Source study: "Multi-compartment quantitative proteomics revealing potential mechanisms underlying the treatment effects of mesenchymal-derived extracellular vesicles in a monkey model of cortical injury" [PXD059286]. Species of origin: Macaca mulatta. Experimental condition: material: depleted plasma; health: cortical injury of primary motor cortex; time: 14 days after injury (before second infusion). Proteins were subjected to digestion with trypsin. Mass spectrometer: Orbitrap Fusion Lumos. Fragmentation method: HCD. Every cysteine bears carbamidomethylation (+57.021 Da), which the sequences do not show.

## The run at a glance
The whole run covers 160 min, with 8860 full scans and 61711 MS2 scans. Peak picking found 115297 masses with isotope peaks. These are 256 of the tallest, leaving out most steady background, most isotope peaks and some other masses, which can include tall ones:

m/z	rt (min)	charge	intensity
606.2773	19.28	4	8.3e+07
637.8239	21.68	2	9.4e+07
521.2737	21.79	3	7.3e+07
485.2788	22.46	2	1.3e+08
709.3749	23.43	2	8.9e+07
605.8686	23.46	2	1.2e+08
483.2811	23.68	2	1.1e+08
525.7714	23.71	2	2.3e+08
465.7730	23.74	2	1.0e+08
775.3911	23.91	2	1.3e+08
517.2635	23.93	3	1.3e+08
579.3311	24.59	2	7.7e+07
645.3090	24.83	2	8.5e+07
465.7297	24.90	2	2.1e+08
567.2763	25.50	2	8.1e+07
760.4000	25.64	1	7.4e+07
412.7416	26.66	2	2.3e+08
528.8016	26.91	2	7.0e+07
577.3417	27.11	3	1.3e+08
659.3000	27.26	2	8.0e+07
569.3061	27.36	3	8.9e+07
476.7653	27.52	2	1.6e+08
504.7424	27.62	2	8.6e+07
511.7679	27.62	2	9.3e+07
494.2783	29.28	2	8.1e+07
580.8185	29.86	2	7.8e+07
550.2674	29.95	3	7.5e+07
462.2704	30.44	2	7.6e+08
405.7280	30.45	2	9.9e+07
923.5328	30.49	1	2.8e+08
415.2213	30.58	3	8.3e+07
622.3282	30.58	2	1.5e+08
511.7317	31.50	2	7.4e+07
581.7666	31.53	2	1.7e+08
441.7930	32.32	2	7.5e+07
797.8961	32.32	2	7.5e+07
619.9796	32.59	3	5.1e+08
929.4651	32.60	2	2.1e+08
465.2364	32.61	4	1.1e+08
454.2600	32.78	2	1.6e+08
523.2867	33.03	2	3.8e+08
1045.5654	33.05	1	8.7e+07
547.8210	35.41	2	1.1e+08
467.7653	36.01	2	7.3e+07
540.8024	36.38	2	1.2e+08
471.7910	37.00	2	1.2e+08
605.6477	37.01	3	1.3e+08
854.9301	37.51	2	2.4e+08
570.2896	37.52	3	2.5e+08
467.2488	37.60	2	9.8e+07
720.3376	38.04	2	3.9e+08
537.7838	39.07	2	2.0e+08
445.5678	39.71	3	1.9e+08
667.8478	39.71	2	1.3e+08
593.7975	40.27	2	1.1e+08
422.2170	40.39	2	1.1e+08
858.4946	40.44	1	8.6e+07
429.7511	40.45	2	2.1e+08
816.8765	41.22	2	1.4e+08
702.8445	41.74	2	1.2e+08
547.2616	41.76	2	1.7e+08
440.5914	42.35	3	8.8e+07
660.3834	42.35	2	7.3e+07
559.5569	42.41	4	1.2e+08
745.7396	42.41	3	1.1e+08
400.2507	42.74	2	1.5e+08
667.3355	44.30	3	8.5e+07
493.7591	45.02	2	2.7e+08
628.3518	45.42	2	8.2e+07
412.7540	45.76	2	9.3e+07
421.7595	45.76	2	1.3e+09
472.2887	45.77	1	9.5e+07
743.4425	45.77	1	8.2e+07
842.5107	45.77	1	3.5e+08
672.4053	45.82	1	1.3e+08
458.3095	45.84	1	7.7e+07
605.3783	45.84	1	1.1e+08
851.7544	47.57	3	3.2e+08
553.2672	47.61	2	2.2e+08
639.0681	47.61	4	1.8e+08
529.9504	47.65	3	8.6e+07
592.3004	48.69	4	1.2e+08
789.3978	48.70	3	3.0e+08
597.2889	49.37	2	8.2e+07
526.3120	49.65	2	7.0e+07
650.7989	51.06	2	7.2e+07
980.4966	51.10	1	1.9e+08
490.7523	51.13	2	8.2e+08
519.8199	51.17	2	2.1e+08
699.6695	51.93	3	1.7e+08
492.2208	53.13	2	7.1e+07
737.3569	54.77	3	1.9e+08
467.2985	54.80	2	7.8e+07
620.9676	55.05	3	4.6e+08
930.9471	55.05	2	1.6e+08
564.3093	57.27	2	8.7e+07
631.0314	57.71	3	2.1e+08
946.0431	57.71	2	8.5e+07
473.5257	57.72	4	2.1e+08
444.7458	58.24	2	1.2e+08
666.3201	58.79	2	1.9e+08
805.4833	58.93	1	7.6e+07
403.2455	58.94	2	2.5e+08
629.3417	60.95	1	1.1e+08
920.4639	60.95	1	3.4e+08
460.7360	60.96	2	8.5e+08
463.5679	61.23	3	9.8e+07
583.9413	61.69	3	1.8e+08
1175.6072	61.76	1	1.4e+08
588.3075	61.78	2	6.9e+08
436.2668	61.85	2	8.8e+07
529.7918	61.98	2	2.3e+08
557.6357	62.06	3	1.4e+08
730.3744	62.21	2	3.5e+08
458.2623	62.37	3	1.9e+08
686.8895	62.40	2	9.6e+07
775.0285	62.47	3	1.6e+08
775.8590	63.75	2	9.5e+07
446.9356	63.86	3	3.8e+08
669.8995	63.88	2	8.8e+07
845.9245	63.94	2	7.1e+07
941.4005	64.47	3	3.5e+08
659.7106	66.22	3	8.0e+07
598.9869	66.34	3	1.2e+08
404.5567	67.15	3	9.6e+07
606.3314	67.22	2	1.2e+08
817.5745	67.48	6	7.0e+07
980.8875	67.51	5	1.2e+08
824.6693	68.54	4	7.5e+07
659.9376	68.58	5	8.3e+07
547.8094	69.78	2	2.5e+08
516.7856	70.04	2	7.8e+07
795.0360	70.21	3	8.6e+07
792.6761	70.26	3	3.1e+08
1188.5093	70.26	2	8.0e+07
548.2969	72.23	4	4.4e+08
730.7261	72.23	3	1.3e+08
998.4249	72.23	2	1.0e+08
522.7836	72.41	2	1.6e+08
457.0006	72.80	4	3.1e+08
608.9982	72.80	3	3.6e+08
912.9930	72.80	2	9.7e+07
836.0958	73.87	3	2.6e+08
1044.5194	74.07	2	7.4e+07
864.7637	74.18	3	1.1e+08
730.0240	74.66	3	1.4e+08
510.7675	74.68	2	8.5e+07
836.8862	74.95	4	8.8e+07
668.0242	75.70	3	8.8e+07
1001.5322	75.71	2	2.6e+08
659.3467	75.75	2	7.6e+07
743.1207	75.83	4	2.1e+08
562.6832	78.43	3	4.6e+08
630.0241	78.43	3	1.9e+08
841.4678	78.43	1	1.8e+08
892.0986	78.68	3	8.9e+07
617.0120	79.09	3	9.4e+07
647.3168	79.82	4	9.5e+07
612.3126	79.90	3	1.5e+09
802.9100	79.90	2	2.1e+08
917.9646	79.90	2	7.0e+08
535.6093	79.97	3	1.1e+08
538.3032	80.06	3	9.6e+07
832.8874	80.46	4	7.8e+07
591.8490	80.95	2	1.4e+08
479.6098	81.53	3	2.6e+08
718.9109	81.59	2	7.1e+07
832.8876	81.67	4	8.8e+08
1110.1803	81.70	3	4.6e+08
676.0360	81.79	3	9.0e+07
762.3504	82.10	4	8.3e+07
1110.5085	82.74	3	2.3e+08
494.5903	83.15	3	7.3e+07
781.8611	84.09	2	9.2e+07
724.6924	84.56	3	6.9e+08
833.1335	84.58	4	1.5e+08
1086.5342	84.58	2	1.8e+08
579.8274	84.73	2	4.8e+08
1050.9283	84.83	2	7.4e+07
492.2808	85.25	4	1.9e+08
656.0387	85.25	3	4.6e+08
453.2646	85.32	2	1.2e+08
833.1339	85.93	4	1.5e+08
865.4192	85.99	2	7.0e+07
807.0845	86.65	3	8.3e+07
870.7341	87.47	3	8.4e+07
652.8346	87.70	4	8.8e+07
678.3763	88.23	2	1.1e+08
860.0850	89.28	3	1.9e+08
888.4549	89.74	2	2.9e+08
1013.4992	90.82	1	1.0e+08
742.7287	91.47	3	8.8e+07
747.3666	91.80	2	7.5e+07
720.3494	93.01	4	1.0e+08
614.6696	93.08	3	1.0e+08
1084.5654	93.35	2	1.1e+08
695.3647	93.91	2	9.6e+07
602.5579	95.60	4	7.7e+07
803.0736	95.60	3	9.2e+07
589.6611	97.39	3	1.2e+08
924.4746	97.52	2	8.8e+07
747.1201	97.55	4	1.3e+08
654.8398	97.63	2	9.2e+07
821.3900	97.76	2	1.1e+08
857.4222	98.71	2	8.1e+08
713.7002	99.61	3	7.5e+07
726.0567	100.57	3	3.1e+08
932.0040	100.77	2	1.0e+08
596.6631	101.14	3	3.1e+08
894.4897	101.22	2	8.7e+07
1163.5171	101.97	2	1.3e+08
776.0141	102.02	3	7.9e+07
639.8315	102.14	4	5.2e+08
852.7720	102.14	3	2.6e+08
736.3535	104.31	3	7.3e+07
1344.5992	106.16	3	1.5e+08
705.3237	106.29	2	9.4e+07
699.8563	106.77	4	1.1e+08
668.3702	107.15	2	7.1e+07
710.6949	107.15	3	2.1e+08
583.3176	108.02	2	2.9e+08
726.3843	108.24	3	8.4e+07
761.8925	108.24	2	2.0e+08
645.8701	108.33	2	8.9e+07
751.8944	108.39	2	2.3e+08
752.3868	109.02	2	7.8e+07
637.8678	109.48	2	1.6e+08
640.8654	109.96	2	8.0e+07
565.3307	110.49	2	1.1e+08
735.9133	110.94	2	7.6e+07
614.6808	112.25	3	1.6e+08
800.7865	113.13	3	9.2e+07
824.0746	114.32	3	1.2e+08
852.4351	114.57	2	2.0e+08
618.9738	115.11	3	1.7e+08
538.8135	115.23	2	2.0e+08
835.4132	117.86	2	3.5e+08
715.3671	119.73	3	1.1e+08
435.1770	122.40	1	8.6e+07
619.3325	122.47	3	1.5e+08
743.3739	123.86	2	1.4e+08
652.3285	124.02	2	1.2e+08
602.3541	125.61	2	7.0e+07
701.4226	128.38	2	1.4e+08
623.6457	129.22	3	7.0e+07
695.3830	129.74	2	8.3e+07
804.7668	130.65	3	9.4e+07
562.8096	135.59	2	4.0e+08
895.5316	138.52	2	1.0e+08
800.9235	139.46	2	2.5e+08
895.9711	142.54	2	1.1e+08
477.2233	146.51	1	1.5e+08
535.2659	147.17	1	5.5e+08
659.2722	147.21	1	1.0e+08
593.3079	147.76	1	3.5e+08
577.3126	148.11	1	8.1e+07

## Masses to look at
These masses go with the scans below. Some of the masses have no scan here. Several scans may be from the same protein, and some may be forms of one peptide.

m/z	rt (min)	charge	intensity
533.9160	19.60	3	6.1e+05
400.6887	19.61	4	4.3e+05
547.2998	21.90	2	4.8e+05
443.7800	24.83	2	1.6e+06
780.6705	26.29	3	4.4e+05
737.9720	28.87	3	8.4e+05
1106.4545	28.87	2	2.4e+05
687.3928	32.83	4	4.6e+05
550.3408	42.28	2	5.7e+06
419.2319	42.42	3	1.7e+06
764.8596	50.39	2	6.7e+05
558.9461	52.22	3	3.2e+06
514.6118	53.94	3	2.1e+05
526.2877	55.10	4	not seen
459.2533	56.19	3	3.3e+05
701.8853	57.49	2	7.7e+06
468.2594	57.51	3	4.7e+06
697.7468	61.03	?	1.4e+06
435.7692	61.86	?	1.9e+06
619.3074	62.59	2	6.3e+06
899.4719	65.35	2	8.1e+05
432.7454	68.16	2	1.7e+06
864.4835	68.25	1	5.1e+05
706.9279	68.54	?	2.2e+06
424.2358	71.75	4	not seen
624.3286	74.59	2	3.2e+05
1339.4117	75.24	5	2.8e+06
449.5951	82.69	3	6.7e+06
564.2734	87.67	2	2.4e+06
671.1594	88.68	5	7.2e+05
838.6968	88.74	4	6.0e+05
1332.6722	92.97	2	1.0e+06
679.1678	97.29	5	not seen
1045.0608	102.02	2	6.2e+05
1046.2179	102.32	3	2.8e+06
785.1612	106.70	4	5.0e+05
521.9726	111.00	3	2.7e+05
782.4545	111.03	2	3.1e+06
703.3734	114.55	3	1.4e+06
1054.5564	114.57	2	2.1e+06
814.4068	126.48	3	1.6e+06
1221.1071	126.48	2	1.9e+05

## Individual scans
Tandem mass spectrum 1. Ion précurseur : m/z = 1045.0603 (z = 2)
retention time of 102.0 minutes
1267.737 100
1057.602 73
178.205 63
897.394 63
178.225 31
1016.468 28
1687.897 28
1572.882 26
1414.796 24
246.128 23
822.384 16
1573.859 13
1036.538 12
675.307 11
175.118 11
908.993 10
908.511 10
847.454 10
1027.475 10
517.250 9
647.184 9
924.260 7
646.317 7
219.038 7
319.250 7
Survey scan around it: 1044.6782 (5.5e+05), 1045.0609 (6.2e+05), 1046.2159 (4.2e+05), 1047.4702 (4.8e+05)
Top hit: CLKDGTFPLPIGQSVTVTR, 90%
Protein: Intercellular adhesion molecule 1 (ICAM1, Q5NKV6)
Assignments:
- 175.12: y1
- 246.13: a2
- 517.25: b4
- 675.31: b6
- 822.38: b7
- 847.45: y8
- 908.51: y17^2
- 1036.54: prec-NH3^2
- 1057.60: y10
- 1267.74: y12
- 1414.80: y13
- 1572.88: y15
- 1687.90: y16

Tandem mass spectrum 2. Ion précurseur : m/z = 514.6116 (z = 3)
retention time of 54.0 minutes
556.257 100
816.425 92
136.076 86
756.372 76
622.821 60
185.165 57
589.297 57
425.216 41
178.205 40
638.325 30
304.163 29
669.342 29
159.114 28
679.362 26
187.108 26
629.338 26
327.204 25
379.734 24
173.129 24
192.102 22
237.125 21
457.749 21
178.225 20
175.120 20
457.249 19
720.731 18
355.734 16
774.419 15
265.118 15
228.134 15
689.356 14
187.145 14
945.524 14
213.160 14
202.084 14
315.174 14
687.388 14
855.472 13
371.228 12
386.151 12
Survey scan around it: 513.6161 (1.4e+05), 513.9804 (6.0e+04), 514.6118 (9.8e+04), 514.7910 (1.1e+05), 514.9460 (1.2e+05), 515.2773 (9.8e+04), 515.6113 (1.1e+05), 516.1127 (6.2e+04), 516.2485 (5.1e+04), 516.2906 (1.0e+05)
Top hit: KLKEGMVSIMSYR, 99%
Protein: Complement C5 (C5, F7GHV1)
Assignments:
- 136.08: Y immonium
- 175.12: y1
- 371.23: int LKE
- 425.22: y3
- 556.26: y4
- 669.34: y5
- 687.39: b6
- 756.37: y6
- 855.47: b8-H2O

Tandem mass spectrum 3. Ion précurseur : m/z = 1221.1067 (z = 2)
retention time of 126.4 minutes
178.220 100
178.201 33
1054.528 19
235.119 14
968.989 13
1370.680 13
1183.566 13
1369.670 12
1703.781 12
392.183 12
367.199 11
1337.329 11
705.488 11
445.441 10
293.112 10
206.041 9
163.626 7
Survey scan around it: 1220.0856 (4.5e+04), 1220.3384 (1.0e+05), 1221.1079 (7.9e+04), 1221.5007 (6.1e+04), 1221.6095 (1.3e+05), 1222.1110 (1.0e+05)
Top hit: EYVLPHFSVSVEPESNFIGYK, 90%
Protein: Complement C5 (C5, F7GHV1)
Assignments:
- 293.11: b2
- 367.20: y3
- 392.18: b3
- 968.99: y17^2
- 1054.53: y9
- 1183.57: y10
- 1369.67: y12
- 1370.68: y12 iso1

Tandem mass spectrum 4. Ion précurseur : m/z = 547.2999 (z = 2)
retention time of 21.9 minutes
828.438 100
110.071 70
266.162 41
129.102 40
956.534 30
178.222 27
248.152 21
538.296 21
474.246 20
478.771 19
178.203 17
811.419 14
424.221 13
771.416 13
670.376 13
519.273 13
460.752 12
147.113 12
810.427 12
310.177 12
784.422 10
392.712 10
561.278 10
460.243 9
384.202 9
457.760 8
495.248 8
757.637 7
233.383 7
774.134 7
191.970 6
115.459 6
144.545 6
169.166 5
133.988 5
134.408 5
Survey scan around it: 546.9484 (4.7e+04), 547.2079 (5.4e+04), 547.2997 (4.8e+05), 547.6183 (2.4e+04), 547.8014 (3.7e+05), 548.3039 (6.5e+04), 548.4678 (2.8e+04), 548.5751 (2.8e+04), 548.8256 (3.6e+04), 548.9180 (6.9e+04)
Top hit: HKGPLHNYK, 99%
Protein: Complement C5 (C5, F7GHV1)
Assignments:
- 110.07: H immonium
- 129.10: y1-H2O
- 147.11: y1
- 248.15: b2-H2O
- 266.16: b2
- 310.18: y2
- 384.20: b7-NH3^2
- 392.71: b7^2
- 424.22: y3
- 474.25: b8^2
- 478.77: y8^2
- 538.30: prec-H2O^2
- 561.28: y4
- 670.38: b6
- 771.42: y6
- 784.42: b7
- 811.42: y7-NH3
- 828.44: y7
- 956.53: y8

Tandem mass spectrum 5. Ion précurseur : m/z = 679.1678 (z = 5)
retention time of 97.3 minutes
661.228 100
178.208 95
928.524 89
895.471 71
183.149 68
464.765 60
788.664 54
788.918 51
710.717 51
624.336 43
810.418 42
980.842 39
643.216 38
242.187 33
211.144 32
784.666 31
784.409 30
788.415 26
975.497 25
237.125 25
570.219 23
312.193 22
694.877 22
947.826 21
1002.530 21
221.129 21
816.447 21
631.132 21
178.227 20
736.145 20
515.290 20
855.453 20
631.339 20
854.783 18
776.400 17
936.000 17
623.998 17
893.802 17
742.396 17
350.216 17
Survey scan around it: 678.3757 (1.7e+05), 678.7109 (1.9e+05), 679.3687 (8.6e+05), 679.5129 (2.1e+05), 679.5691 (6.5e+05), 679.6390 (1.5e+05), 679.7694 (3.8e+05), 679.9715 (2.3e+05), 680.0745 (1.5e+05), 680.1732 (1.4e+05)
Top hit: KIPITYDNGFLFIHTDKPVYTPDQSVKVR, 90%
Protein: Complement C5 (C5, F7GHV1)
Assignments:
- 242.19: b2
- 312.19: int PIT
- 350.22: y6-NH3^2
- 464.77: y8^2
- 515.29: y9^2
- 624.00: y16^3
- 694.88: y12^2
- 710.72: y18^3
- 788.42: b20^3
- 816.45: y14^2
- 928.52: y8
- 980.84: y25^3
- 1002.53: b9

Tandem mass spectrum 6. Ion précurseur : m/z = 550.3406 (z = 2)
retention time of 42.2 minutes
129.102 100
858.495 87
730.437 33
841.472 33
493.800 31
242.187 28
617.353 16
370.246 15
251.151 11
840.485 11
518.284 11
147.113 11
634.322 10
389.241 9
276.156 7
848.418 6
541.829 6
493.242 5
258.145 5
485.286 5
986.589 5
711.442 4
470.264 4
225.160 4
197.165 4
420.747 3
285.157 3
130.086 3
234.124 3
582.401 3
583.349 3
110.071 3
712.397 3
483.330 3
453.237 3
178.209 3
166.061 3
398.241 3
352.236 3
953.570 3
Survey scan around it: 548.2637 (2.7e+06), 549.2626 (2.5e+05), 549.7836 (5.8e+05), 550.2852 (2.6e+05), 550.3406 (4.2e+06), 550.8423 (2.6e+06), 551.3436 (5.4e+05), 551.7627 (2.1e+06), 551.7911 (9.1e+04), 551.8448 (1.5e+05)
Top hit: KP(ox)VIEKIEK, 35%; LKNELLEIK, 30%; another sequence or form, 35%
The evidence is split between these peptides.
Protein: Titin (TTN, F7FBM0), if the peptide is right
Assignments for the first candidate:
- 129.10: y1-H2O
- 130.09: y1-NH3
- 147.11: y1
- 258.15: y2-H2O
- 276.16: y2
- 389.24: y3
- 541.83: prec-NH3^2
- 583.35: b5
- 711.44: b6
- 953.57: b8

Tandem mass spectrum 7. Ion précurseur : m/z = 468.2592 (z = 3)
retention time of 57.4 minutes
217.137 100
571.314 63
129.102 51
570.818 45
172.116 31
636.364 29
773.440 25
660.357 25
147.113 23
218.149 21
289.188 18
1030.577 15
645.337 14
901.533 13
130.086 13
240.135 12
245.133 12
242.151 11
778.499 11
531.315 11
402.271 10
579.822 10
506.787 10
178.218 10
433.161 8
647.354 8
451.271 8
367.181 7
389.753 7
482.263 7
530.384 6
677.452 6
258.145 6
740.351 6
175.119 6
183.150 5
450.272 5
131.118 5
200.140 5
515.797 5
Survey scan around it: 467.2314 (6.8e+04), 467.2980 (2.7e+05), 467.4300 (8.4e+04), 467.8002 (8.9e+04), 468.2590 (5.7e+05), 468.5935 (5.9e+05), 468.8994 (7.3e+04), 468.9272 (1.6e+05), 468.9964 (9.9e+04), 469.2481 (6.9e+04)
Top hit: MLQEKIEEIAAK, 99%
Protein: Complement C5 (C5, F7GHV1)
Assignments:
- 129.10: y1-H2O
- 130.09: y1-NH3
- 147.11: y1
- 200.14: y2-H2O
- 217.14: a2
- 218.15: y2
- 240.14: int EK-H2O
- 242.15: int LQ
- 245.13: b2
- 258.15: int EK
- 289.19: y3
- 402.27: y4
- 451.27: y8^2
- 506.79: y9-H2O^2
- 515.80: y9^2
- 531.32: y5
- 570.82: y10-H2O^2
- 571.31: y10-NH3^2
- 579.82: y10^2
- 636.36: y11^2
- 660.36: y6
- 773.44: y7
- 901.53: y8
- 1030.58: y9

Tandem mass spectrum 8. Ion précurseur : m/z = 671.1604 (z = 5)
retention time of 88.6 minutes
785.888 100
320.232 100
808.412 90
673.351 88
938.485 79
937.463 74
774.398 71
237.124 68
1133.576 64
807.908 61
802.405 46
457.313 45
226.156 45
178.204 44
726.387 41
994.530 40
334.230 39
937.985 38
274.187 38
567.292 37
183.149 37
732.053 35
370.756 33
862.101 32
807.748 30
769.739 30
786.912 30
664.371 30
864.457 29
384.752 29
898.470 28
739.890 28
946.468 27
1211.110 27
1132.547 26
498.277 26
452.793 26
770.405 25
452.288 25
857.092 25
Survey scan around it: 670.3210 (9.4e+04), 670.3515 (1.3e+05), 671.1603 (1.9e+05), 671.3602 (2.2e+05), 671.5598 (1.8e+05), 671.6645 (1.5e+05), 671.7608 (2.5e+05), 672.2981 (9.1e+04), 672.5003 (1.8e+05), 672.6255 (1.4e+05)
Top hit: SKKIPITYDNGFLFIHTDKPVYTPDQSVK, 90%
Protein: Complement C5 (C5, F7GHV1)
Assignments:
- 334.23: b6^2
- 384.75: b7^2
- 457.31: b4
- 567.29: y10^2
- 673.35: y6
- 774.40: y7
- 807.75: y21^3
- 807.91: y14^2
- 808.41: y14^2 iso1
- 862.10: y22^3
- 864.46: y15^2
- 937.46: y8
- 937.99: y16^2
- 938.49: y16^2 iso1
- 994.53: y17^2
- 1133.58: y10
- 1211.11: y21^2

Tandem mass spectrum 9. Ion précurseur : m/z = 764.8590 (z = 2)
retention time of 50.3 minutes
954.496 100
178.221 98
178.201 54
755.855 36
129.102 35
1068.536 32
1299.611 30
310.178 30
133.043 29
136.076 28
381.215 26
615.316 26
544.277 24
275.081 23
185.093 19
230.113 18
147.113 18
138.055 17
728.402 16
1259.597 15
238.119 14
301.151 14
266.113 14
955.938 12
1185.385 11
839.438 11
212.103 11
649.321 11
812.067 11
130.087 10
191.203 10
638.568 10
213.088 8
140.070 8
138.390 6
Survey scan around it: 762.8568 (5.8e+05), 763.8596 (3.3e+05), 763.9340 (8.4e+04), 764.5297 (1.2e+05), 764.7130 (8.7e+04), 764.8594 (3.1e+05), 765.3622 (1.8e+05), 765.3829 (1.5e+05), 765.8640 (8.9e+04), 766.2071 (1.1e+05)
Top hit: QTACNPEIAYAYK, 99%
Protein: Complement C5 (C5, F7GHV1)
Assignments:
- 129.10: y1-H2O
- 130.09: y1-NH3
- 133.04: C(cam) immonium
- 136.08: Y immonium
- 147.11: y1
- 212.10: b2-H2O
- 213.09: b2-NH3
- 230.11: b2
- 275.08: int CN
- 301.15: b3
- 310.18: y2
- 381.22: y3
- 544.28: y4
- 615.32: y5
- 728.40: y6
- 755.86: prec-H2O^2
- 839.44: y7-H2O
- 954.50: y8
- 1068.54: y9
- 1299.61: y11

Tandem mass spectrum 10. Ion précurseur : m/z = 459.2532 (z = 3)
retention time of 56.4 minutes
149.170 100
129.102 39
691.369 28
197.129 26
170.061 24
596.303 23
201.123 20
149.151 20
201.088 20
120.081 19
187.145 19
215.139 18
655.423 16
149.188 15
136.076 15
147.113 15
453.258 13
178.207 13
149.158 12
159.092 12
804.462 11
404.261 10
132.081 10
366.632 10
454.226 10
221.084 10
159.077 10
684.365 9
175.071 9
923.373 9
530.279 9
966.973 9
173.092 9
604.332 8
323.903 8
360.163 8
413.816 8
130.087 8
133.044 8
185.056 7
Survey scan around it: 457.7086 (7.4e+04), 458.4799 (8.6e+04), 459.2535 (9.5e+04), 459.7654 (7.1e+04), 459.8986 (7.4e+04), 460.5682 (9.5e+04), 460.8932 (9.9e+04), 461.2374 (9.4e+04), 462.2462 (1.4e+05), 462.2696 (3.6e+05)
Top hit: ELDLTISAETRK, 99%
Protein: Complement C5 (C5, F7GHV1)
Assignments:
- 129.10: y1-H2O
- 130.09: y1-NH3
- 147.11: y1
- 215.14: a2
- 404.26: y3
- 453.26: y8^2
- 604.33: y5
- 691.37: y6
- 804.46: y7

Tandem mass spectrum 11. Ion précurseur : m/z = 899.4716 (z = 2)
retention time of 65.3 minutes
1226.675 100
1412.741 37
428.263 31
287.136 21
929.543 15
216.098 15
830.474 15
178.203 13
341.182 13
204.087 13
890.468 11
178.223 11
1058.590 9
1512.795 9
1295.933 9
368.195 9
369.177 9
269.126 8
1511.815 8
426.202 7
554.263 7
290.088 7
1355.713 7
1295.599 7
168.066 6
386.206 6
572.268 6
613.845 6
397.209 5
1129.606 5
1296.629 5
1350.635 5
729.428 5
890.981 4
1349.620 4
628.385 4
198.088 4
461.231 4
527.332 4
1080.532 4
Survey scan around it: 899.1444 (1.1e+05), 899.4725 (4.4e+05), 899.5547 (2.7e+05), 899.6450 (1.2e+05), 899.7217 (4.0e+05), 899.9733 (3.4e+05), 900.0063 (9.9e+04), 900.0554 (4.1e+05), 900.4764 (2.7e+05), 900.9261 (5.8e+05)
Top hit: QSAVGEPAEVTTTVPVGR, 99%
Protein: Intercellular adhesion molecule 1 (ICAM1, Q5NKV6)
Assignments:
- 198.09: b2-H2O
- 216.10: b2
- 269.13: b3-H2O
- 287.14: b3
- 368.20: b4-H2O
- 369.18: b4-NH3
- 386.21: b4
- 397.21: int PAEV
- 426.20: b5-NH3
- 428.26: y4
- 527.33: y5
- 554.26: b6-H2O
- 572.27: b6
- 613.85: y12^2
- 628.39: y6
- 729.43: y7
- 830.47: y8
- 890.47: prec-H2O^2
- 929.54: y9
- 1058.59: y10
- 1226.68: y12
- 1355.71: y13
- 1412.74: y14
- 1511.82: y15

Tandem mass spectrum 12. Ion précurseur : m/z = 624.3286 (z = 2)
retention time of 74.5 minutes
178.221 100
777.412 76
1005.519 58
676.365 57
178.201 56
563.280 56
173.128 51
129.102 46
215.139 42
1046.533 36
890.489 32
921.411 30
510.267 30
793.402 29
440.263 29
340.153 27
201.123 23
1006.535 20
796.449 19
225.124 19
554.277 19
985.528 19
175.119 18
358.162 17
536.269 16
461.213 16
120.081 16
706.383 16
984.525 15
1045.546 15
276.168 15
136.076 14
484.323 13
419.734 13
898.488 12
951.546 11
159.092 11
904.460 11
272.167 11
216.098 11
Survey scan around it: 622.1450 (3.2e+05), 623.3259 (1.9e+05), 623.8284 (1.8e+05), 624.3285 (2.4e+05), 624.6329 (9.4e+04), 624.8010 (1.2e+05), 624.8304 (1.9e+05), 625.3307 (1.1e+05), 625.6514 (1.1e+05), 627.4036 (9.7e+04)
Compared with scan 10, this peptide measures about 128.10 Da lighter. Moved by the same mass: scan 10's y3 to 276.17 (y2 here), y6 to 563.28 (y5 here), y7 to 676.37 (y6 here).
Top hit: ELDLTISAETR, 99%
Protein: Complement C5 (C5, F7GHV1)
Assignments:
- 175.12: y1
- 215.14: a2
- 225.12: b2-H2O
- 276.17: y2
- 340.15: b3-H2O
- 358.16: b3
- 563.28: y5
- 676.37: y6
- 777.41: y7
- 890.49: y8
- 1005.52: y9

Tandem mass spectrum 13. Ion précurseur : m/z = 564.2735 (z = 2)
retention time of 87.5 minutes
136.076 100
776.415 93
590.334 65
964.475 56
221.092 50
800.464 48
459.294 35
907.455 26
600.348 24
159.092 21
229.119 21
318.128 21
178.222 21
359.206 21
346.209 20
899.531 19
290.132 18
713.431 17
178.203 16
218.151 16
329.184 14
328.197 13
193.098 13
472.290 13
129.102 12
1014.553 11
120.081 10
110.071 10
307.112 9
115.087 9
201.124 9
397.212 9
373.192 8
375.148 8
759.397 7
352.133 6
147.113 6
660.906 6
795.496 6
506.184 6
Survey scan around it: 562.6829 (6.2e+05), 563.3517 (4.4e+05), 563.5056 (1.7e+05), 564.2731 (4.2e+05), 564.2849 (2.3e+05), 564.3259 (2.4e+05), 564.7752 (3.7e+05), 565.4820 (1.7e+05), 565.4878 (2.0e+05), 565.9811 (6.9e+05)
Top hit: YGMWMIQAK, 99%
Protein: Complement C5 (C5, F7GHV1)
Assignments:
- 129.10: y1-H2O
- 136.08: Y immonium
- 147.11: y1
- 159.09: W immonium
- 193.10: a2
- 201.12: y2-NH3
- 218.15: y2
- 221.09: b2
- 290.13: int MW-CO
- 318.13: int MW
- 328.20: y3-H2O
- 329.18: y3-NH3
- 346.21: y3
- 352.13: b3
- 373.19: int MIQ
- 375.15: int GMW
- 459.29: y4
- 590.33: y5
- 776.42: y6
- 907.46: y7
- 964.48: y8

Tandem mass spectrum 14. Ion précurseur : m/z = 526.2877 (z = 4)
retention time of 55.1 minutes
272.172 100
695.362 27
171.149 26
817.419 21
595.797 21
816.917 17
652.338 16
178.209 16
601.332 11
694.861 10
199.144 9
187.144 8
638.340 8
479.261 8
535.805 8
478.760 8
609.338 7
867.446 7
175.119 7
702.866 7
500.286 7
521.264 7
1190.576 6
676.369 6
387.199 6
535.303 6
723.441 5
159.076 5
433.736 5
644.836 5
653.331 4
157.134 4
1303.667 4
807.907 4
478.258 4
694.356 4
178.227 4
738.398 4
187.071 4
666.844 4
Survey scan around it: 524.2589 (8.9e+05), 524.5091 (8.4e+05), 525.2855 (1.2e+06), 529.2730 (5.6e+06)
Top hit: VVPEGVKRESYSGITLDPR, 90%
Protein: Complement C5 (C5, F7GHV1)
Assignments:
- 171.15: a2
- 175.12: y1
- 199.14: b2
- 272.17: y2
- 387.20: y3
- 500.29: y4
- 601.33: y5
- 694.86: b13^2

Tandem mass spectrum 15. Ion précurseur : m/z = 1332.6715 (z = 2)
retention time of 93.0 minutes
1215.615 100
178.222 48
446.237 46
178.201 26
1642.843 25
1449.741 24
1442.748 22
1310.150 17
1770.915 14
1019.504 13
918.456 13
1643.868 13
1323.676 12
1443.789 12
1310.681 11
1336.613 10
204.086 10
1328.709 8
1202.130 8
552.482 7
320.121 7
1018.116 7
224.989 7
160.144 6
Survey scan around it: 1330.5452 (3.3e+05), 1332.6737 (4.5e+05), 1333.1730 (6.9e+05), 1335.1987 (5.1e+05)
Top hit: EKLSDASYQSINIPVTQNMVPSSR, 90%
Protein: Complement C5 (C5, F7GHV1)
Assignments:
- 446.24: y4
- 918.46: y8
- 1019.50: y9
- 1215.62: y11
- 1310.68: y12-H2O
- 1323.68: prec-H2O^2
- 1328.71: y12
- 1336.61: b12
- 1442.75: y13
- 1449.74: b13
- 1642.84: y15
- 1770.92: y16

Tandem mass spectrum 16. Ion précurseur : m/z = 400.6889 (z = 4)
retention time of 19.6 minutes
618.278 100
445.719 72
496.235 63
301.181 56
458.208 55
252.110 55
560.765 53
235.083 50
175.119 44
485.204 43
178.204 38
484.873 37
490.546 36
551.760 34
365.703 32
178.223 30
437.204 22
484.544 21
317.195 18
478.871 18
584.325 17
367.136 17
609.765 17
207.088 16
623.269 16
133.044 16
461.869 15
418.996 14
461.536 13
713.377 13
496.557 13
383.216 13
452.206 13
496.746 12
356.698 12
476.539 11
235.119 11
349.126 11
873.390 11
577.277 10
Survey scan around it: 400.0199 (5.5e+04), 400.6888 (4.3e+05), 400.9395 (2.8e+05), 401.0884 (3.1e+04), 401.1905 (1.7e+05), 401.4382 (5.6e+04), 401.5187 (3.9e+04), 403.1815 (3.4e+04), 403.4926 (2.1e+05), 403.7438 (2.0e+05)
Top hit: INHDETCEQRAAR, 99%
Protein: Complement C5 (C5, F7GHV1)
Assignments:
- 133.04: C(cam) immonium
- 175.12: y1
- 252.11: int NH
- 301.18: y5^2
- 317.20: y3
- 356.70: y6-H2O^2
- 365.70: y6^2
- 367.14: int NHD
- 437.20: y7-NH3^2
- 445.72: y7^2
- 458.21: y11^3
- 551.76: y9-H2O^2
- 560.77: y9^2
- 584.33: y5-NH3
- 609.77: y10-NH3^2
- 618.28: y10^2
- 713.38: y6-NH3

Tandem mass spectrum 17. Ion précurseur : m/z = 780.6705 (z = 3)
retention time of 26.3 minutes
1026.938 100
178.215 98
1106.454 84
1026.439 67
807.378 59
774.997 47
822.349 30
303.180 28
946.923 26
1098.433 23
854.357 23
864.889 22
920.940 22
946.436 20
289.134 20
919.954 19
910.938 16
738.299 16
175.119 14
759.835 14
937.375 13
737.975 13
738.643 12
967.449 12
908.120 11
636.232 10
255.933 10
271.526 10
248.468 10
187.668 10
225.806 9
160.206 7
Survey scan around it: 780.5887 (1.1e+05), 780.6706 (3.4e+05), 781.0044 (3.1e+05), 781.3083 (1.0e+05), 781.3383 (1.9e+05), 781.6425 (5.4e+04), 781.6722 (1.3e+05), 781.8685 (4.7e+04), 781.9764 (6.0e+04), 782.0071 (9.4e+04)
Top hit: KCCYDGVRINHDETCEQR, 99%
Protein: Complement C5 (C5, F7GHV1)
Assignments:
- 175.12: y1
- 289.13: b2
- 303.18: y2
- 737.98: y17^3
- 759.84: b12^2
- 775.00: prec-NH3^3
- 807.38: y13^2
- 822.35: y6
- 864.89: y14^2
- 937.38: y7
- 1026.44: y16^2
- 1026.94: y16^2 iso1
- 1106.45: y17^2

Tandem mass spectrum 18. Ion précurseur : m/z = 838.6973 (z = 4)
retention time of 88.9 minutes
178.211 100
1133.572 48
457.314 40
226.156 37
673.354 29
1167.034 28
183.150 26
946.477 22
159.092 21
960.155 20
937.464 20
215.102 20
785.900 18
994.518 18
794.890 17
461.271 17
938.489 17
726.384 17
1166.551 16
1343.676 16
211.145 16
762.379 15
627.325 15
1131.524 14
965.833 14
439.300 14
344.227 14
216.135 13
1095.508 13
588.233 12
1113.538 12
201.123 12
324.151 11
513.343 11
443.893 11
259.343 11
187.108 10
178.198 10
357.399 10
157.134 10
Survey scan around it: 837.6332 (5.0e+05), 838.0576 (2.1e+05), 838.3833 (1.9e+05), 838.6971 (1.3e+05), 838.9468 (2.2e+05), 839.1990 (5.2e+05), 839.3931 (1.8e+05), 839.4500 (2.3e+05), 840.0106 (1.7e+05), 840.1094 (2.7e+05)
The same neutral mass as scan 8, in a different charge state and at about the same time. The peaks in common include scan 8's b4, y6, y8, y10 and y17^2.
Top hit: SKKIPITYDNGFLFIHTDKPVYTPDQSVK, 90%
Protein: Complement C5 (C5, F7GHV1)
Assignments:
- 216.14: b2
- 344.23: b3
- 439.30: b4-H2O
- 457.31: b4
- 461.27: y4
- 673.35: y6
- 937.46: y8
- 965.83: y25^3
- 994.52: y17^2
- 1133.57: y10

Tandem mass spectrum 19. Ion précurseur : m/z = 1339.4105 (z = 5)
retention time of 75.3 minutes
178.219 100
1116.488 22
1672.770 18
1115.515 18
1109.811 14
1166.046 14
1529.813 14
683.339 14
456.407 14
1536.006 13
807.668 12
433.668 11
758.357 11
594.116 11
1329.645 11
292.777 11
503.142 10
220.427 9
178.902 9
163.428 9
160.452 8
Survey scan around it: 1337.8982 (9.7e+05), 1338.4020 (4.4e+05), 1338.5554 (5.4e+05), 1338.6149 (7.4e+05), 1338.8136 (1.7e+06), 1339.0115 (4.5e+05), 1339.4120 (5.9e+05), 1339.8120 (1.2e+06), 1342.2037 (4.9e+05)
Top hit: unassigned

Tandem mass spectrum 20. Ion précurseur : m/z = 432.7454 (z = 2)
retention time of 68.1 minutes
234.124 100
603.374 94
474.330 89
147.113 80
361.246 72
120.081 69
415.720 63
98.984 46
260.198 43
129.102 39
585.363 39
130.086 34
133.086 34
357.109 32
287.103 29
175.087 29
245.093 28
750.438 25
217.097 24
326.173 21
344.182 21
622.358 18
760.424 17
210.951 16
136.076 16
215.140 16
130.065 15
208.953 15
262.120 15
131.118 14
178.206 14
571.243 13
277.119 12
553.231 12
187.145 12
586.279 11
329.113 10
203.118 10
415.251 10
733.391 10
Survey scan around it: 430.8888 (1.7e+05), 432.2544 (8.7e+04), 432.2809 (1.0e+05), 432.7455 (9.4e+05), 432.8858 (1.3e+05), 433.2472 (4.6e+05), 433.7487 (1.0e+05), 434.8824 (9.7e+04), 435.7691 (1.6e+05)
Top hit: NFEITIK, 99%
Protein: Complement C5 (C5, F7GHV1)
Assignments:
- 120.08: F immonium
- 129.10: y1-H2O
- 130.09: y1-NH3
- 147.11: y1
- 187.15: int IT-CO
- 215.14: int IT
- 234.12: a2
- 245.09: b2-NH3
- 260.20: y2
- 262.12: b2
- 277.12: int FE
- 326.17: int EIT-H2O
- 344.18: int EIT
- 361.25: y3
- 474.33: y4
- 585.36: y5-H2O
- 603.37: y5
- 750.44: y6

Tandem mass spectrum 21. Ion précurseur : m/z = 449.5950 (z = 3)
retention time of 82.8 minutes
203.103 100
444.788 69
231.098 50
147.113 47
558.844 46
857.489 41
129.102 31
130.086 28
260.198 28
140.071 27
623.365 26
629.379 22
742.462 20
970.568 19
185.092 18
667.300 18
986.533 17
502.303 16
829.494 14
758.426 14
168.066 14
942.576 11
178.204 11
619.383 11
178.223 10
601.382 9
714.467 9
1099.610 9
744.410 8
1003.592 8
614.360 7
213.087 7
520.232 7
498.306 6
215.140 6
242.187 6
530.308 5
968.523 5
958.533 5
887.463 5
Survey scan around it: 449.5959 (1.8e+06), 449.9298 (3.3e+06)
Top hit: TELDLRPYVLK, 99%
Protein: Intercellular adhesion molecule 1 (ICAM1, Q5NKV6)
Assignments:
- 129.10: y1-H2O
- 130.09: y1-NH3
- 147.11: y1
- 203.10: a2
- 213.09: b2-H2O
- 231.10: b2
- 242.19: y2-H2O
- 260.20: y2
- 444.79: y7^2
- 498.31: int LDLR
- 502.30: y8^2
- 530.31: int LRPY
- 558.84: y9^2
- 614.36: y10-H2O^2
- 619.38: y5
- 623.37: y10^2
- 1003.59: y8

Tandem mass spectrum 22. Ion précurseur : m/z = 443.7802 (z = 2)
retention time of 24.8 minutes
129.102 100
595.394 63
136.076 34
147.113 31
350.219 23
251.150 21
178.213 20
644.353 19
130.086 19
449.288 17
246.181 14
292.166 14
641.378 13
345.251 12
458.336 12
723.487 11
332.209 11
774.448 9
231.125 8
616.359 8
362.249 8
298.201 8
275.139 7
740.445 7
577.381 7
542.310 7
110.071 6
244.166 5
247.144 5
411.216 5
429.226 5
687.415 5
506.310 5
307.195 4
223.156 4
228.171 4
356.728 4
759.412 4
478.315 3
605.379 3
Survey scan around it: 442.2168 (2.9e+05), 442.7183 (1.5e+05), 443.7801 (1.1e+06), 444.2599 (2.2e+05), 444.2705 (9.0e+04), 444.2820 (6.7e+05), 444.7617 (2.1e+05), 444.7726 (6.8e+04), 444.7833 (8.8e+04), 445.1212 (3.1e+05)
Top hit: YKHLVVK, 99%
Protein: Complement C5 (C5, F7GHV1)
Assignments:
- 110.07: H immonium
- 129.10: y1-H2O
- 130.09: y1-NH3
- 136.08: Y immonium
- 147.11: y1
- 223.16: int HL-CO
- 228.17: y2-H2O
- 246.18: y2
- 251.15: int HL
- 275.14: b2-NH3
- 292.17: b2
- 298.20: y5^2
- 345.25: y3
- 350.22: int HLV
- 362.25: y6^2
- 411.22: b3-H2O
- 429.23: b3
- 449.29: int HLVV
- 458.34: y4
- 478.32: int KHLV
- 542.31: b4
- 595.39: y5
- 641.38: b5
- 723.49: y6
- 740.45: b6

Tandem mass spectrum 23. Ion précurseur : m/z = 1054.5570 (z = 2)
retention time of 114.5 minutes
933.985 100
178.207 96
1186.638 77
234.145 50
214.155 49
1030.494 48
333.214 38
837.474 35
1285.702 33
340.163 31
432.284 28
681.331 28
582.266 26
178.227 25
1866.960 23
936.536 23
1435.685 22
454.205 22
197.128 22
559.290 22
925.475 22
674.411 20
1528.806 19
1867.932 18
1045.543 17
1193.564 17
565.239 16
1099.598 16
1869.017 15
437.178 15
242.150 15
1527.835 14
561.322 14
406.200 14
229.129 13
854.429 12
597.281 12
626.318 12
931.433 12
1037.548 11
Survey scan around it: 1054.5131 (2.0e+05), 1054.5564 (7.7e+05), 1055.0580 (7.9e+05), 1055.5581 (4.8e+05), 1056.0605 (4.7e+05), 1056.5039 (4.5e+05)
Top hit: QLPGGQNQVSYVYLEVVSK, 99%
Protein: Complement C5 (C5, F7GHV1)
Assignments:
- 214.16: a2
- 234.15: y2
- 242.15: b2
- 333.21: y3
- 340.16: int PGGQ
- 406.20: int YLE
- 432.28: y4
- 454.21: int PGGQN
- 561.32: y5
- 582.27: int PGGQNQ
- 674.41: y6
- 837.47: y7
- 925.48: y17-NH3^2
- 933.99: y17^2
- 936.54: y8
- 1045.54: prec-H2O^2
- 1099.60: y9
- 1186.64: y10
- 1285.70: y11
- 1866.96: y17

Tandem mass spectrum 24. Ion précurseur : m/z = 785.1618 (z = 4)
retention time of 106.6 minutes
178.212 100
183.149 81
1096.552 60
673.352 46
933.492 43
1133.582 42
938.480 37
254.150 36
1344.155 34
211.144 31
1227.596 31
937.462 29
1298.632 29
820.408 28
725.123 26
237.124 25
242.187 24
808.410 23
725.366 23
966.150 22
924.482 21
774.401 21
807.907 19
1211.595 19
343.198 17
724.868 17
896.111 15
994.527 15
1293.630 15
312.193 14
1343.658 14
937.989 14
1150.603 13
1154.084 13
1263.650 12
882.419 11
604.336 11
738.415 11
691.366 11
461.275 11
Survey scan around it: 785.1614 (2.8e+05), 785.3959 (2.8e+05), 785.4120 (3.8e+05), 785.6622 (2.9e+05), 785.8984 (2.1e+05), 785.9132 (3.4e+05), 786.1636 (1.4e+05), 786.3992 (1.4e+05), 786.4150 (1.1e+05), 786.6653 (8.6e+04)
Compared with scan 18, this peptide measures about 214.14 Da lighter. Shared peaks include scan 18's y4, y6, y8, y10 and y17^2.
Top hit: KIPITYDN(deam)GFLFIHTDKPVYTPDQSVK, 95%
Protein: Complement C5 (C5, F7GHV1)
Assignments:
- 242.19: b2
- 312.19: int PIT
- 461.28: y4
- 673.35: y6
- 724.87: y25^4
- 725.12: y25^4 iso1
- 774.40: y7
- 807.91: y14^2
- 808.41: y14^2 iso1
- 896.11: y23^3
- 937.46: y8
- 937.99: y16^2
- 966.15: y25^3
- 994.53: y17^2
- 1096.55: y19^2
- 1133.58: y10
- 1154.08: y20^2
- 1211.60: y21^2
- 1263.65: b11
- 1343.66: y23^2
- 1344.16: y23^2 iso1

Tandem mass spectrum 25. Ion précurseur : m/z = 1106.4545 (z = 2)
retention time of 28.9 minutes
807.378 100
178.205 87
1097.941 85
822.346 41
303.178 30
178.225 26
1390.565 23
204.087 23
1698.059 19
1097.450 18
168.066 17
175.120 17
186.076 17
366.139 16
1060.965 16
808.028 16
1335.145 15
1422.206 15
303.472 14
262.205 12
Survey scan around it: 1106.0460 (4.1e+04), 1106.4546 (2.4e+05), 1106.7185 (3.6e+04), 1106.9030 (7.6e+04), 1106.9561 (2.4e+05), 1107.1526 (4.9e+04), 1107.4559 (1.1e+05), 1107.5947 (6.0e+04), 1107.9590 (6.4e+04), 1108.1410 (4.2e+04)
Relative to scan 17, this peptide measures about 128.10 Da lighter. Recurring here: scan 17's y1, y2, y6 and y13^2.
Top hit: CCYDGVRINHDETCEQR, 90%
Protein: Complement C5 (C5, F7GHV1)
Assignments:
- 175.12: y1
- 303.18: y2
- 807.38: y13^2
- 822.35: y6
- 1097.45: prec-H2O^2
- 1097.94: prec-NH3^2
- 1390.57: b11

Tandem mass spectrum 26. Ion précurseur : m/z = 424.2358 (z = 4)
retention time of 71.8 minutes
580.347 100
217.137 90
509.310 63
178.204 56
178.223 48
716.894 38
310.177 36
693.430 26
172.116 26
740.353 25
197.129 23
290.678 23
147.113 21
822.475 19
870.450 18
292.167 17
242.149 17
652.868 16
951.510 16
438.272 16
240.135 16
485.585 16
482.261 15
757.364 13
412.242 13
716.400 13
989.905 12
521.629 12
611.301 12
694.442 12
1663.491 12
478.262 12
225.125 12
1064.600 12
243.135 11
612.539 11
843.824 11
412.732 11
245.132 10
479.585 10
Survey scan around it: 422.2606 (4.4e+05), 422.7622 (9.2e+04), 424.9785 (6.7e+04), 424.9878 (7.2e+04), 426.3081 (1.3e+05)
Against scan 7, this peptide measures about 291.16 Da heavier. Shared peaks include scan 7's b2 and y1. Shifted by that mass: scan 7's y2 to 509.31 (y4 here), y3 to 580.35 (y5 here), y4 to 693.43 (y6 here), y5 to 822.48 (y7 here), y6 to 951.51 (y8 here).
Top hit: MLQEKIEEIAAKYK, 99%
Protein: Complement C5 (C5, F7GHV1)
Assignments:
- 147.11: y1
- 217.14: a2
- 225.13: int IE-H2O
- 242.15: int LQ
- 243.14: int IE
- 245.13: b2
- 290.68: y5^2
- 292.17: y2-H2O
- 310.18: y2
- 438.27: y3
- 509.31: y4
- 521.63: y13^3
- 580.35: y5
- 693.43: y6
- 716.40: y12-H2O^2
- 716.89: y12-NH3^2
- 822.48: y7
- 951.51: y8
- 1064.60: y9

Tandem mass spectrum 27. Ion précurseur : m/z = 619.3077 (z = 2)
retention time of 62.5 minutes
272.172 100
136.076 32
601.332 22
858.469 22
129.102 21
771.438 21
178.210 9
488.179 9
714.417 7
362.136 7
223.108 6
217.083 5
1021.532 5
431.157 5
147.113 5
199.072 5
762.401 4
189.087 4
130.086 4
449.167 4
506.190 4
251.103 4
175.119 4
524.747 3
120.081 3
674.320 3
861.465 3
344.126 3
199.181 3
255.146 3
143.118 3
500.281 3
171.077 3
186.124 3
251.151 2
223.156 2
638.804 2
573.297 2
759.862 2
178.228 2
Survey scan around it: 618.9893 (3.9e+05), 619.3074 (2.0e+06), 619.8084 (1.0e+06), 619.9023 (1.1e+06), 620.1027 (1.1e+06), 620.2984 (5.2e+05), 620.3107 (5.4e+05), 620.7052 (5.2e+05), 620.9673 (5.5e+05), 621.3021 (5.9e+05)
Compared with scan 14, the neutral mass is about 864.52 Da lighter. Recurring here: scan 14's y1, y2, y4 and y5.
Top hit: ESYSGITLDPR, 99%
Protein: Complement C5 (C5, F7GHV1)
Assignments:
- 136.08: Y immonium
- 175.12: y1
- 189.09: a2
- 199.07: b2-H2O
- 217.08: b2
- 223.11: int SY-CO
- 251.10: int SY
- 255.15: y2-NH3
- 272.17: y2
- 362.14: b3-H2O
- 449.17: b4-H2O
- 500.28: y4
- 506.19: b5-H2O
- 601.33: y5
- 714.42: y6
- 771.44: y7
- 858.47: y8
- 1021.53: y9

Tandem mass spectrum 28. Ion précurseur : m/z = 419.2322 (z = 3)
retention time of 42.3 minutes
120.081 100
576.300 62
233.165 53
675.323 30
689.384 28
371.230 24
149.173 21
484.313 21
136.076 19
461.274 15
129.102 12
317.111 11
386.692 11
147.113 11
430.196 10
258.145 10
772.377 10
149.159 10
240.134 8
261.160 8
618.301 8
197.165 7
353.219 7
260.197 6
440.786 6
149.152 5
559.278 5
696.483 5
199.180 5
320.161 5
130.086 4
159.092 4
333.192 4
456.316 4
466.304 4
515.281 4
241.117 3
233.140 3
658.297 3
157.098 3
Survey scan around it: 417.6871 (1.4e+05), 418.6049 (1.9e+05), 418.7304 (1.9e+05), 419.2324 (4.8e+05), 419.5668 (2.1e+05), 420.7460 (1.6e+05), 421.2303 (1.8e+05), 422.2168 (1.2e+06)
Top hit: KEILPGGNNWK, 99%
Protein: Intercellular adhesion molecule 1 (ICAM1, Q5NKV6)
Assignments:
- 129.10: y1-H2O
- 130.09: y1-NH3
- 147.11: y1
- 159.09: W immonium
- 240.13: b2-H2O
- 241.12: b2-NH3
- 258.15: b2
- 333.19: y2
- 353.22: b3-H2O
- 371.23: b3
- 386.69: y7^2
- 456.32: a4
- 466.30: b4-H2O
- 484.31: b4
- 618.30: y5
- 658.30: y6-NH3
- 675.32: y6
- 772.38: y7

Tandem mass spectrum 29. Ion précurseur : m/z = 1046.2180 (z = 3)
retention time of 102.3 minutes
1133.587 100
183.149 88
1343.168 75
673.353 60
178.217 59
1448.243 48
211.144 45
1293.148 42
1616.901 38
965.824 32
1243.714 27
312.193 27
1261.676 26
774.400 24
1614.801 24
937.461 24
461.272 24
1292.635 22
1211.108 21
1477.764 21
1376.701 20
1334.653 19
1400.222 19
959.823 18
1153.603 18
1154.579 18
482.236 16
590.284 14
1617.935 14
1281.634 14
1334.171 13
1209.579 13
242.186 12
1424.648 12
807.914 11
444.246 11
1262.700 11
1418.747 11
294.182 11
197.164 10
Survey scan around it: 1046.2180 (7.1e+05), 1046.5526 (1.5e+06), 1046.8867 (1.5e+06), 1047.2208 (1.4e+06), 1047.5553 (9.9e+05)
Compared with scan 24, the neutral mass is about 0.99 Da lighter. The peaks in common include scan 24's b2, y4, y6, y7, y8, y10 and y14^2. Shifted by that mass, divided by the ion's charge: scan 24's y20^2 to 1153.60, y21^2 to 1211.11, y23^2 to 1343.17, y25^3 to 965.82.
Top hit: KIPITYDNGFLFIHTDKPVYTPDQSVK, 99%
Protein: Complement C5 (C5, F7GHV1)
Assignments:
- 183.15: int IP-CO
- 211.14: int IP
- 242.19: b2
- 294.18: int PIT-H2O
- 312.19: int PIT
- 444.25: y4-NH3
- 461.27: y4
- 482.24: int HTDK
- 590.28: int PITYD
- 673.35: y6
- 774.40: y7
- 807.91: y14^2
- 937.46: y8
- 965.82: y25^3
- 1133.59: y10
- 1153.60: y20^2
- 1211.11: y21^2
- 1261.68: y11
- 1262.70: b11
- 1292.64: y22^2
- 1293.15: y22^2 iso1
- 1334.17: y23-H2O^2
- 1334.65: y23-NH3^2
- 1343.17: y23^2
- 1376.70: y12
- 1448.24: y25^2
- 1477.76: y13
- 1614.80: y14

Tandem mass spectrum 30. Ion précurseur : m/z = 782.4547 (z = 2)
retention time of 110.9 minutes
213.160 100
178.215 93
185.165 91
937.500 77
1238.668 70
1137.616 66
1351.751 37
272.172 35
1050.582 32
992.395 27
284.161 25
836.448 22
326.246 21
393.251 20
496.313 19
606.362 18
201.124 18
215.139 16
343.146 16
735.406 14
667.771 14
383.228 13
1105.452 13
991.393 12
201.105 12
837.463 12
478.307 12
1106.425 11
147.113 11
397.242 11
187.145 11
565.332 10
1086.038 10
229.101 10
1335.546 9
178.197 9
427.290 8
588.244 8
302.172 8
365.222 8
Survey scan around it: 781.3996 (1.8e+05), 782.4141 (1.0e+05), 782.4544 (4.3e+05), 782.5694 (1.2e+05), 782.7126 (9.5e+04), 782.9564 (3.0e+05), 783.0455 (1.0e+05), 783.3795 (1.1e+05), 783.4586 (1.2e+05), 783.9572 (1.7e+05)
Top hit: VIITSITTENVFVK, 99%
Protein: Complement C5 (C5, F7GHV1)
Assignments:
- 147.11: y1
- 185.17: a2
- 187.15: int IT-CO
- 201.12: int SI
- 213.16: b2
- 215.14: int IT
- 284.16: int ITS-H2O
- 302.17: int ITS
- 326.25: b3
- 393.25: y3
- 427.29: b4
- 496.31: b5-H2O
- 606.36: y5
- 735.41: y6
- 836.45: y7
- 937.50: y8
- 1050.58: y9
- 1137.62: y10
- 1238.67: y11
- 1351.75: y12

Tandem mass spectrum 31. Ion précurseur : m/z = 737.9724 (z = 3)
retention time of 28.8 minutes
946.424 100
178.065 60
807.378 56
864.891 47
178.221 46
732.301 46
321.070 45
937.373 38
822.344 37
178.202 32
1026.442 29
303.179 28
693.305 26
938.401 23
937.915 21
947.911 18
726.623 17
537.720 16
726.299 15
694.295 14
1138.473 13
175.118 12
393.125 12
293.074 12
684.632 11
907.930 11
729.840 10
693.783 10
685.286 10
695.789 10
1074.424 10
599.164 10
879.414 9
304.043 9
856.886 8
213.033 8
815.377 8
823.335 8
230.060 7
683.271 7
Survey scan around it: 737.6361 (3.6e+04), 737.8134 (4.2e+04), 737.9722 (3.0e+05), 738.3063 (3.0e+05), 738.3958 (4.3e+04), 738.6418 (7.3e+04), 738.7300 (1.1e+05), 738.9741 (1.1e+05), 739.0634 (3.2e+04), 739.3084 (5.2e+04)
Same neutral mass as scan 25, at another charge and at about the same time. Shared peaks include that scan's y1, y2, y6 and y13^2.
Top hit: CCYDGVRINHDETCEQR, 99%
Protein: Complement C5 (C5, F7GHV1)
Assignments:
- 175.12: y1
- 293.07: a2
- 303.18: y2
- 321.07: b2
- 537.72: y8^2
- 599.16: b4
- 684.63: y16^3
- 693.31: y5
- 695.79: b11^2
- 732.30: prec-NH3^3
- 807.38: y13^2
- 822.34: y6
- 864.89: y14^2
- 937.37: y7
- 937.92: y15-NH3^2
- 946.42: y15^2
- 1026.44: y16^2
- 1074.42: y8
- 1138.47: b9

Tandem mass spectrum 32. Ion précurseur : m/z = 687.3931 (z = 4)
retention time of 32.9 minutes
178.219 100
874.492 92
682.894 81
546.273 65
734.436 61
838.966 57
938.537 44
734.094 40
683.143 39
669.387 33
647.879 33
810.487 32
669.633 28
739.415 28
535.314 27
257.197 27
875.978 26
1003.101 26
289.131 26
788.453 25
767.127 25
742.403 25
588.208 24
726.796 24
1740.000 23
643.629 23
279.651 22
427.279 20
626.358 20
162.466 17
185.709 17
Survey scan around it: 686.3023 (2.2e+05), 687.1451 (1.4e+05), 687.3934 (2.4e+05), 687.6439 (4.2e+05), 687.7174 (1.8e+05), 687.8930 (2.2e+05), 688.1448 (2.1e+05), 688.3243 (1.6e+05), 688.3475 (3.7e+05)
Top hit: no reliable match

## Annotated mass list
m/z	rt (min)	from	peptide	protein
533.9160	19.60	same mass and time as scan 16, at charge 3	INHDETCEQRAAR	Complement C5 (F7GHV1)
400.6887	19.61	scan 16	INHDETCEQRAAR	Complement C5 (F7GHV1)
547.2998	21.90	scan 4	HKGPLHNYK	Complement C5 (F7GHV1)
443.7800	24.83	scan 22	YKHLVVK	Complement C5 (F7GHV1)
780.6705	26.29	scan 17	KCCYDGVRINHDETCEQR	Complement C5 (F7GHV1)
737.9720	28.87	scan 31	CCYDGVRINHDETCEQR	Complement C5 (F7GHV1)
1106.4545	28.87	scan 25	CCYDGVRINHDETCEQR	Complement C5 (F7GHV1)
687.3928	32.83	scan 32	not assigned	-
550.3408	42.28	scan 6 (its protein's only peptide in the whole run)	KP(ox)VIEKIEK (only a guess)	TTN, if the peptide is right (rests on one peptide)
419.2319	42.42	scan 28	KEILPGGNNWK	ICAM1
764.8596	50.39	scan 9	QTACNPEIAYAYK	Complement C5 (F7GHV1)
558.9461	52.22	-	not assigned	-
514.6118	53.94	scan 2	KLKEGMVSIMSYR	Complement C5 (F7GHV1)
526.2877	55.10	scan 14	VVPEGVKRESYSGITLDPR	Complement C5 (F7GHV1)
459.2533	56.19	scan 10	ELDLTISAETRK	Complement C5 (F7GHV1)
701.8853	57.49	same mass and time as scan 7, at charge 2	MLQEKIEEIAAK	Complement C5 (F7GHV1)
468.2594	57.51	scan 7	MLQEKIEEIAAK	Complement C5 (F7GHV1)
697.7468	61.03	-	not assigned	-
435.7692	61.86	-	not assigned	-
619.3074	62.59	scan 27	ESYSGITLDPR	Complement C5 (F7GHV1)
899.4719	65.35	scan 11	QSAVGEPAEVTTTVPVGR	ICAM1
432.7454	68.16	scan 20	NFEITIK	Complement C5 (F7GHV1)
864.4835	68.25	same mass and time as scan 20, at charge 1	NFEITIK	Complement C5 (F7GHV1)
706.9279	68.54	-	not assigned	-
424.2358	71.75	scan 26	MLQEKIEEIAAKYK	Complement C5 (F7GHV1)
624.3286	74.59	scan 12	ELDLTISAETR	Complement C5 (F7GHV1)
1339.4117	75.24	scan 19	not assigned	-
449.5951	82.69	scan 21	TELDLRPYVLK	ICAM1
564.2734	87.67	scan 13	YGMWMIQAK	Complement C5 (F7GHV1)
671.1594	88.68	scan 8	SKKIPITYDNGFLFIHTDKPVYTPDQSVK	Complement C5 (F7GHV1)
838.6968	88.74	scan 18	SKKIPITYDNGFLFIHTDKPVYTPDQSVK	Complement C5 (F7GHV1)
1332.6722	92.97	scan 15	EKLSDASYQSINIPVTQNMVPSSR	Complement C5 (F7GHV1)
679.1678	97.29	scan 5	KIPITYDNGFLFIHTDKPVYTPDQSVKVR	Complement C5 (F7GHV1)
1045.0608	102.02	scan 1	CLKDGTFPLPIGQSVTVTR	ICAM1
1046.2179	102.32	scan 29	KIPITYDNGFLFIHTDKPVYTPDQSVK	Complement C5 (F7GHV1)
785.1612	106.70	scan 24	KIPITYDN(deam)GFLFIHTDKPVYTPDQSVK	Complement C5 (F7GHV1)
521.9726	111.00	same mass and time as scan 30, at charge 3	VIITSITTENVFVK	Complement C5 (F7GHV1)
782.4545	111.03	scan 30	VIITSITTENVFVK	Complement C5 (F7GHV1)
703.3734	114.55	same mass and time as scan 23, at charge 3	QLPGGQNQVSYVYLEVVSK	Complement C5 (F7GHV1)
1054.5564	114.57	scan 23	QLPGGQNQVSYVYLEVVSK	Complement C5 (F7GHV1)
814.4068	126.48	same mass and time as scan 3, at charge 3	EYVLPHFSVSVEPESNFIGYK	Complement C5 (F7GHV1)
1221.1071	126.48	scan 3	EYVLPHFSVSVEPESNFIGYK	Complement C5 (F7GHV1)

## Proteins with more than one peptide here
- Scans 1, 11, 21 and 28: 4 peptides of Intercellular adhesion molecule 1 (ICAM1, Q5NKV6). These scans cover residues 67-77, 160-177, 188-198 and 431-449 of its 532 residues.
- Scans 2, 3, 4, 5, 7, 8, 9, 10, 12, 13, 14, 15, 16, 17, 18, 20, 22, 23, 24, 25, 26, 27, 29, 30 and 31: 22 peptides of Complement C5 (C5, F7GHV1). These scans cover residues 91-109, 114-144, 196-204, 221-241, 245-251, 516-539, 678-717, 929-947, 1048-1060, 1319-1327 and 1538-1576 of its 1676 residues.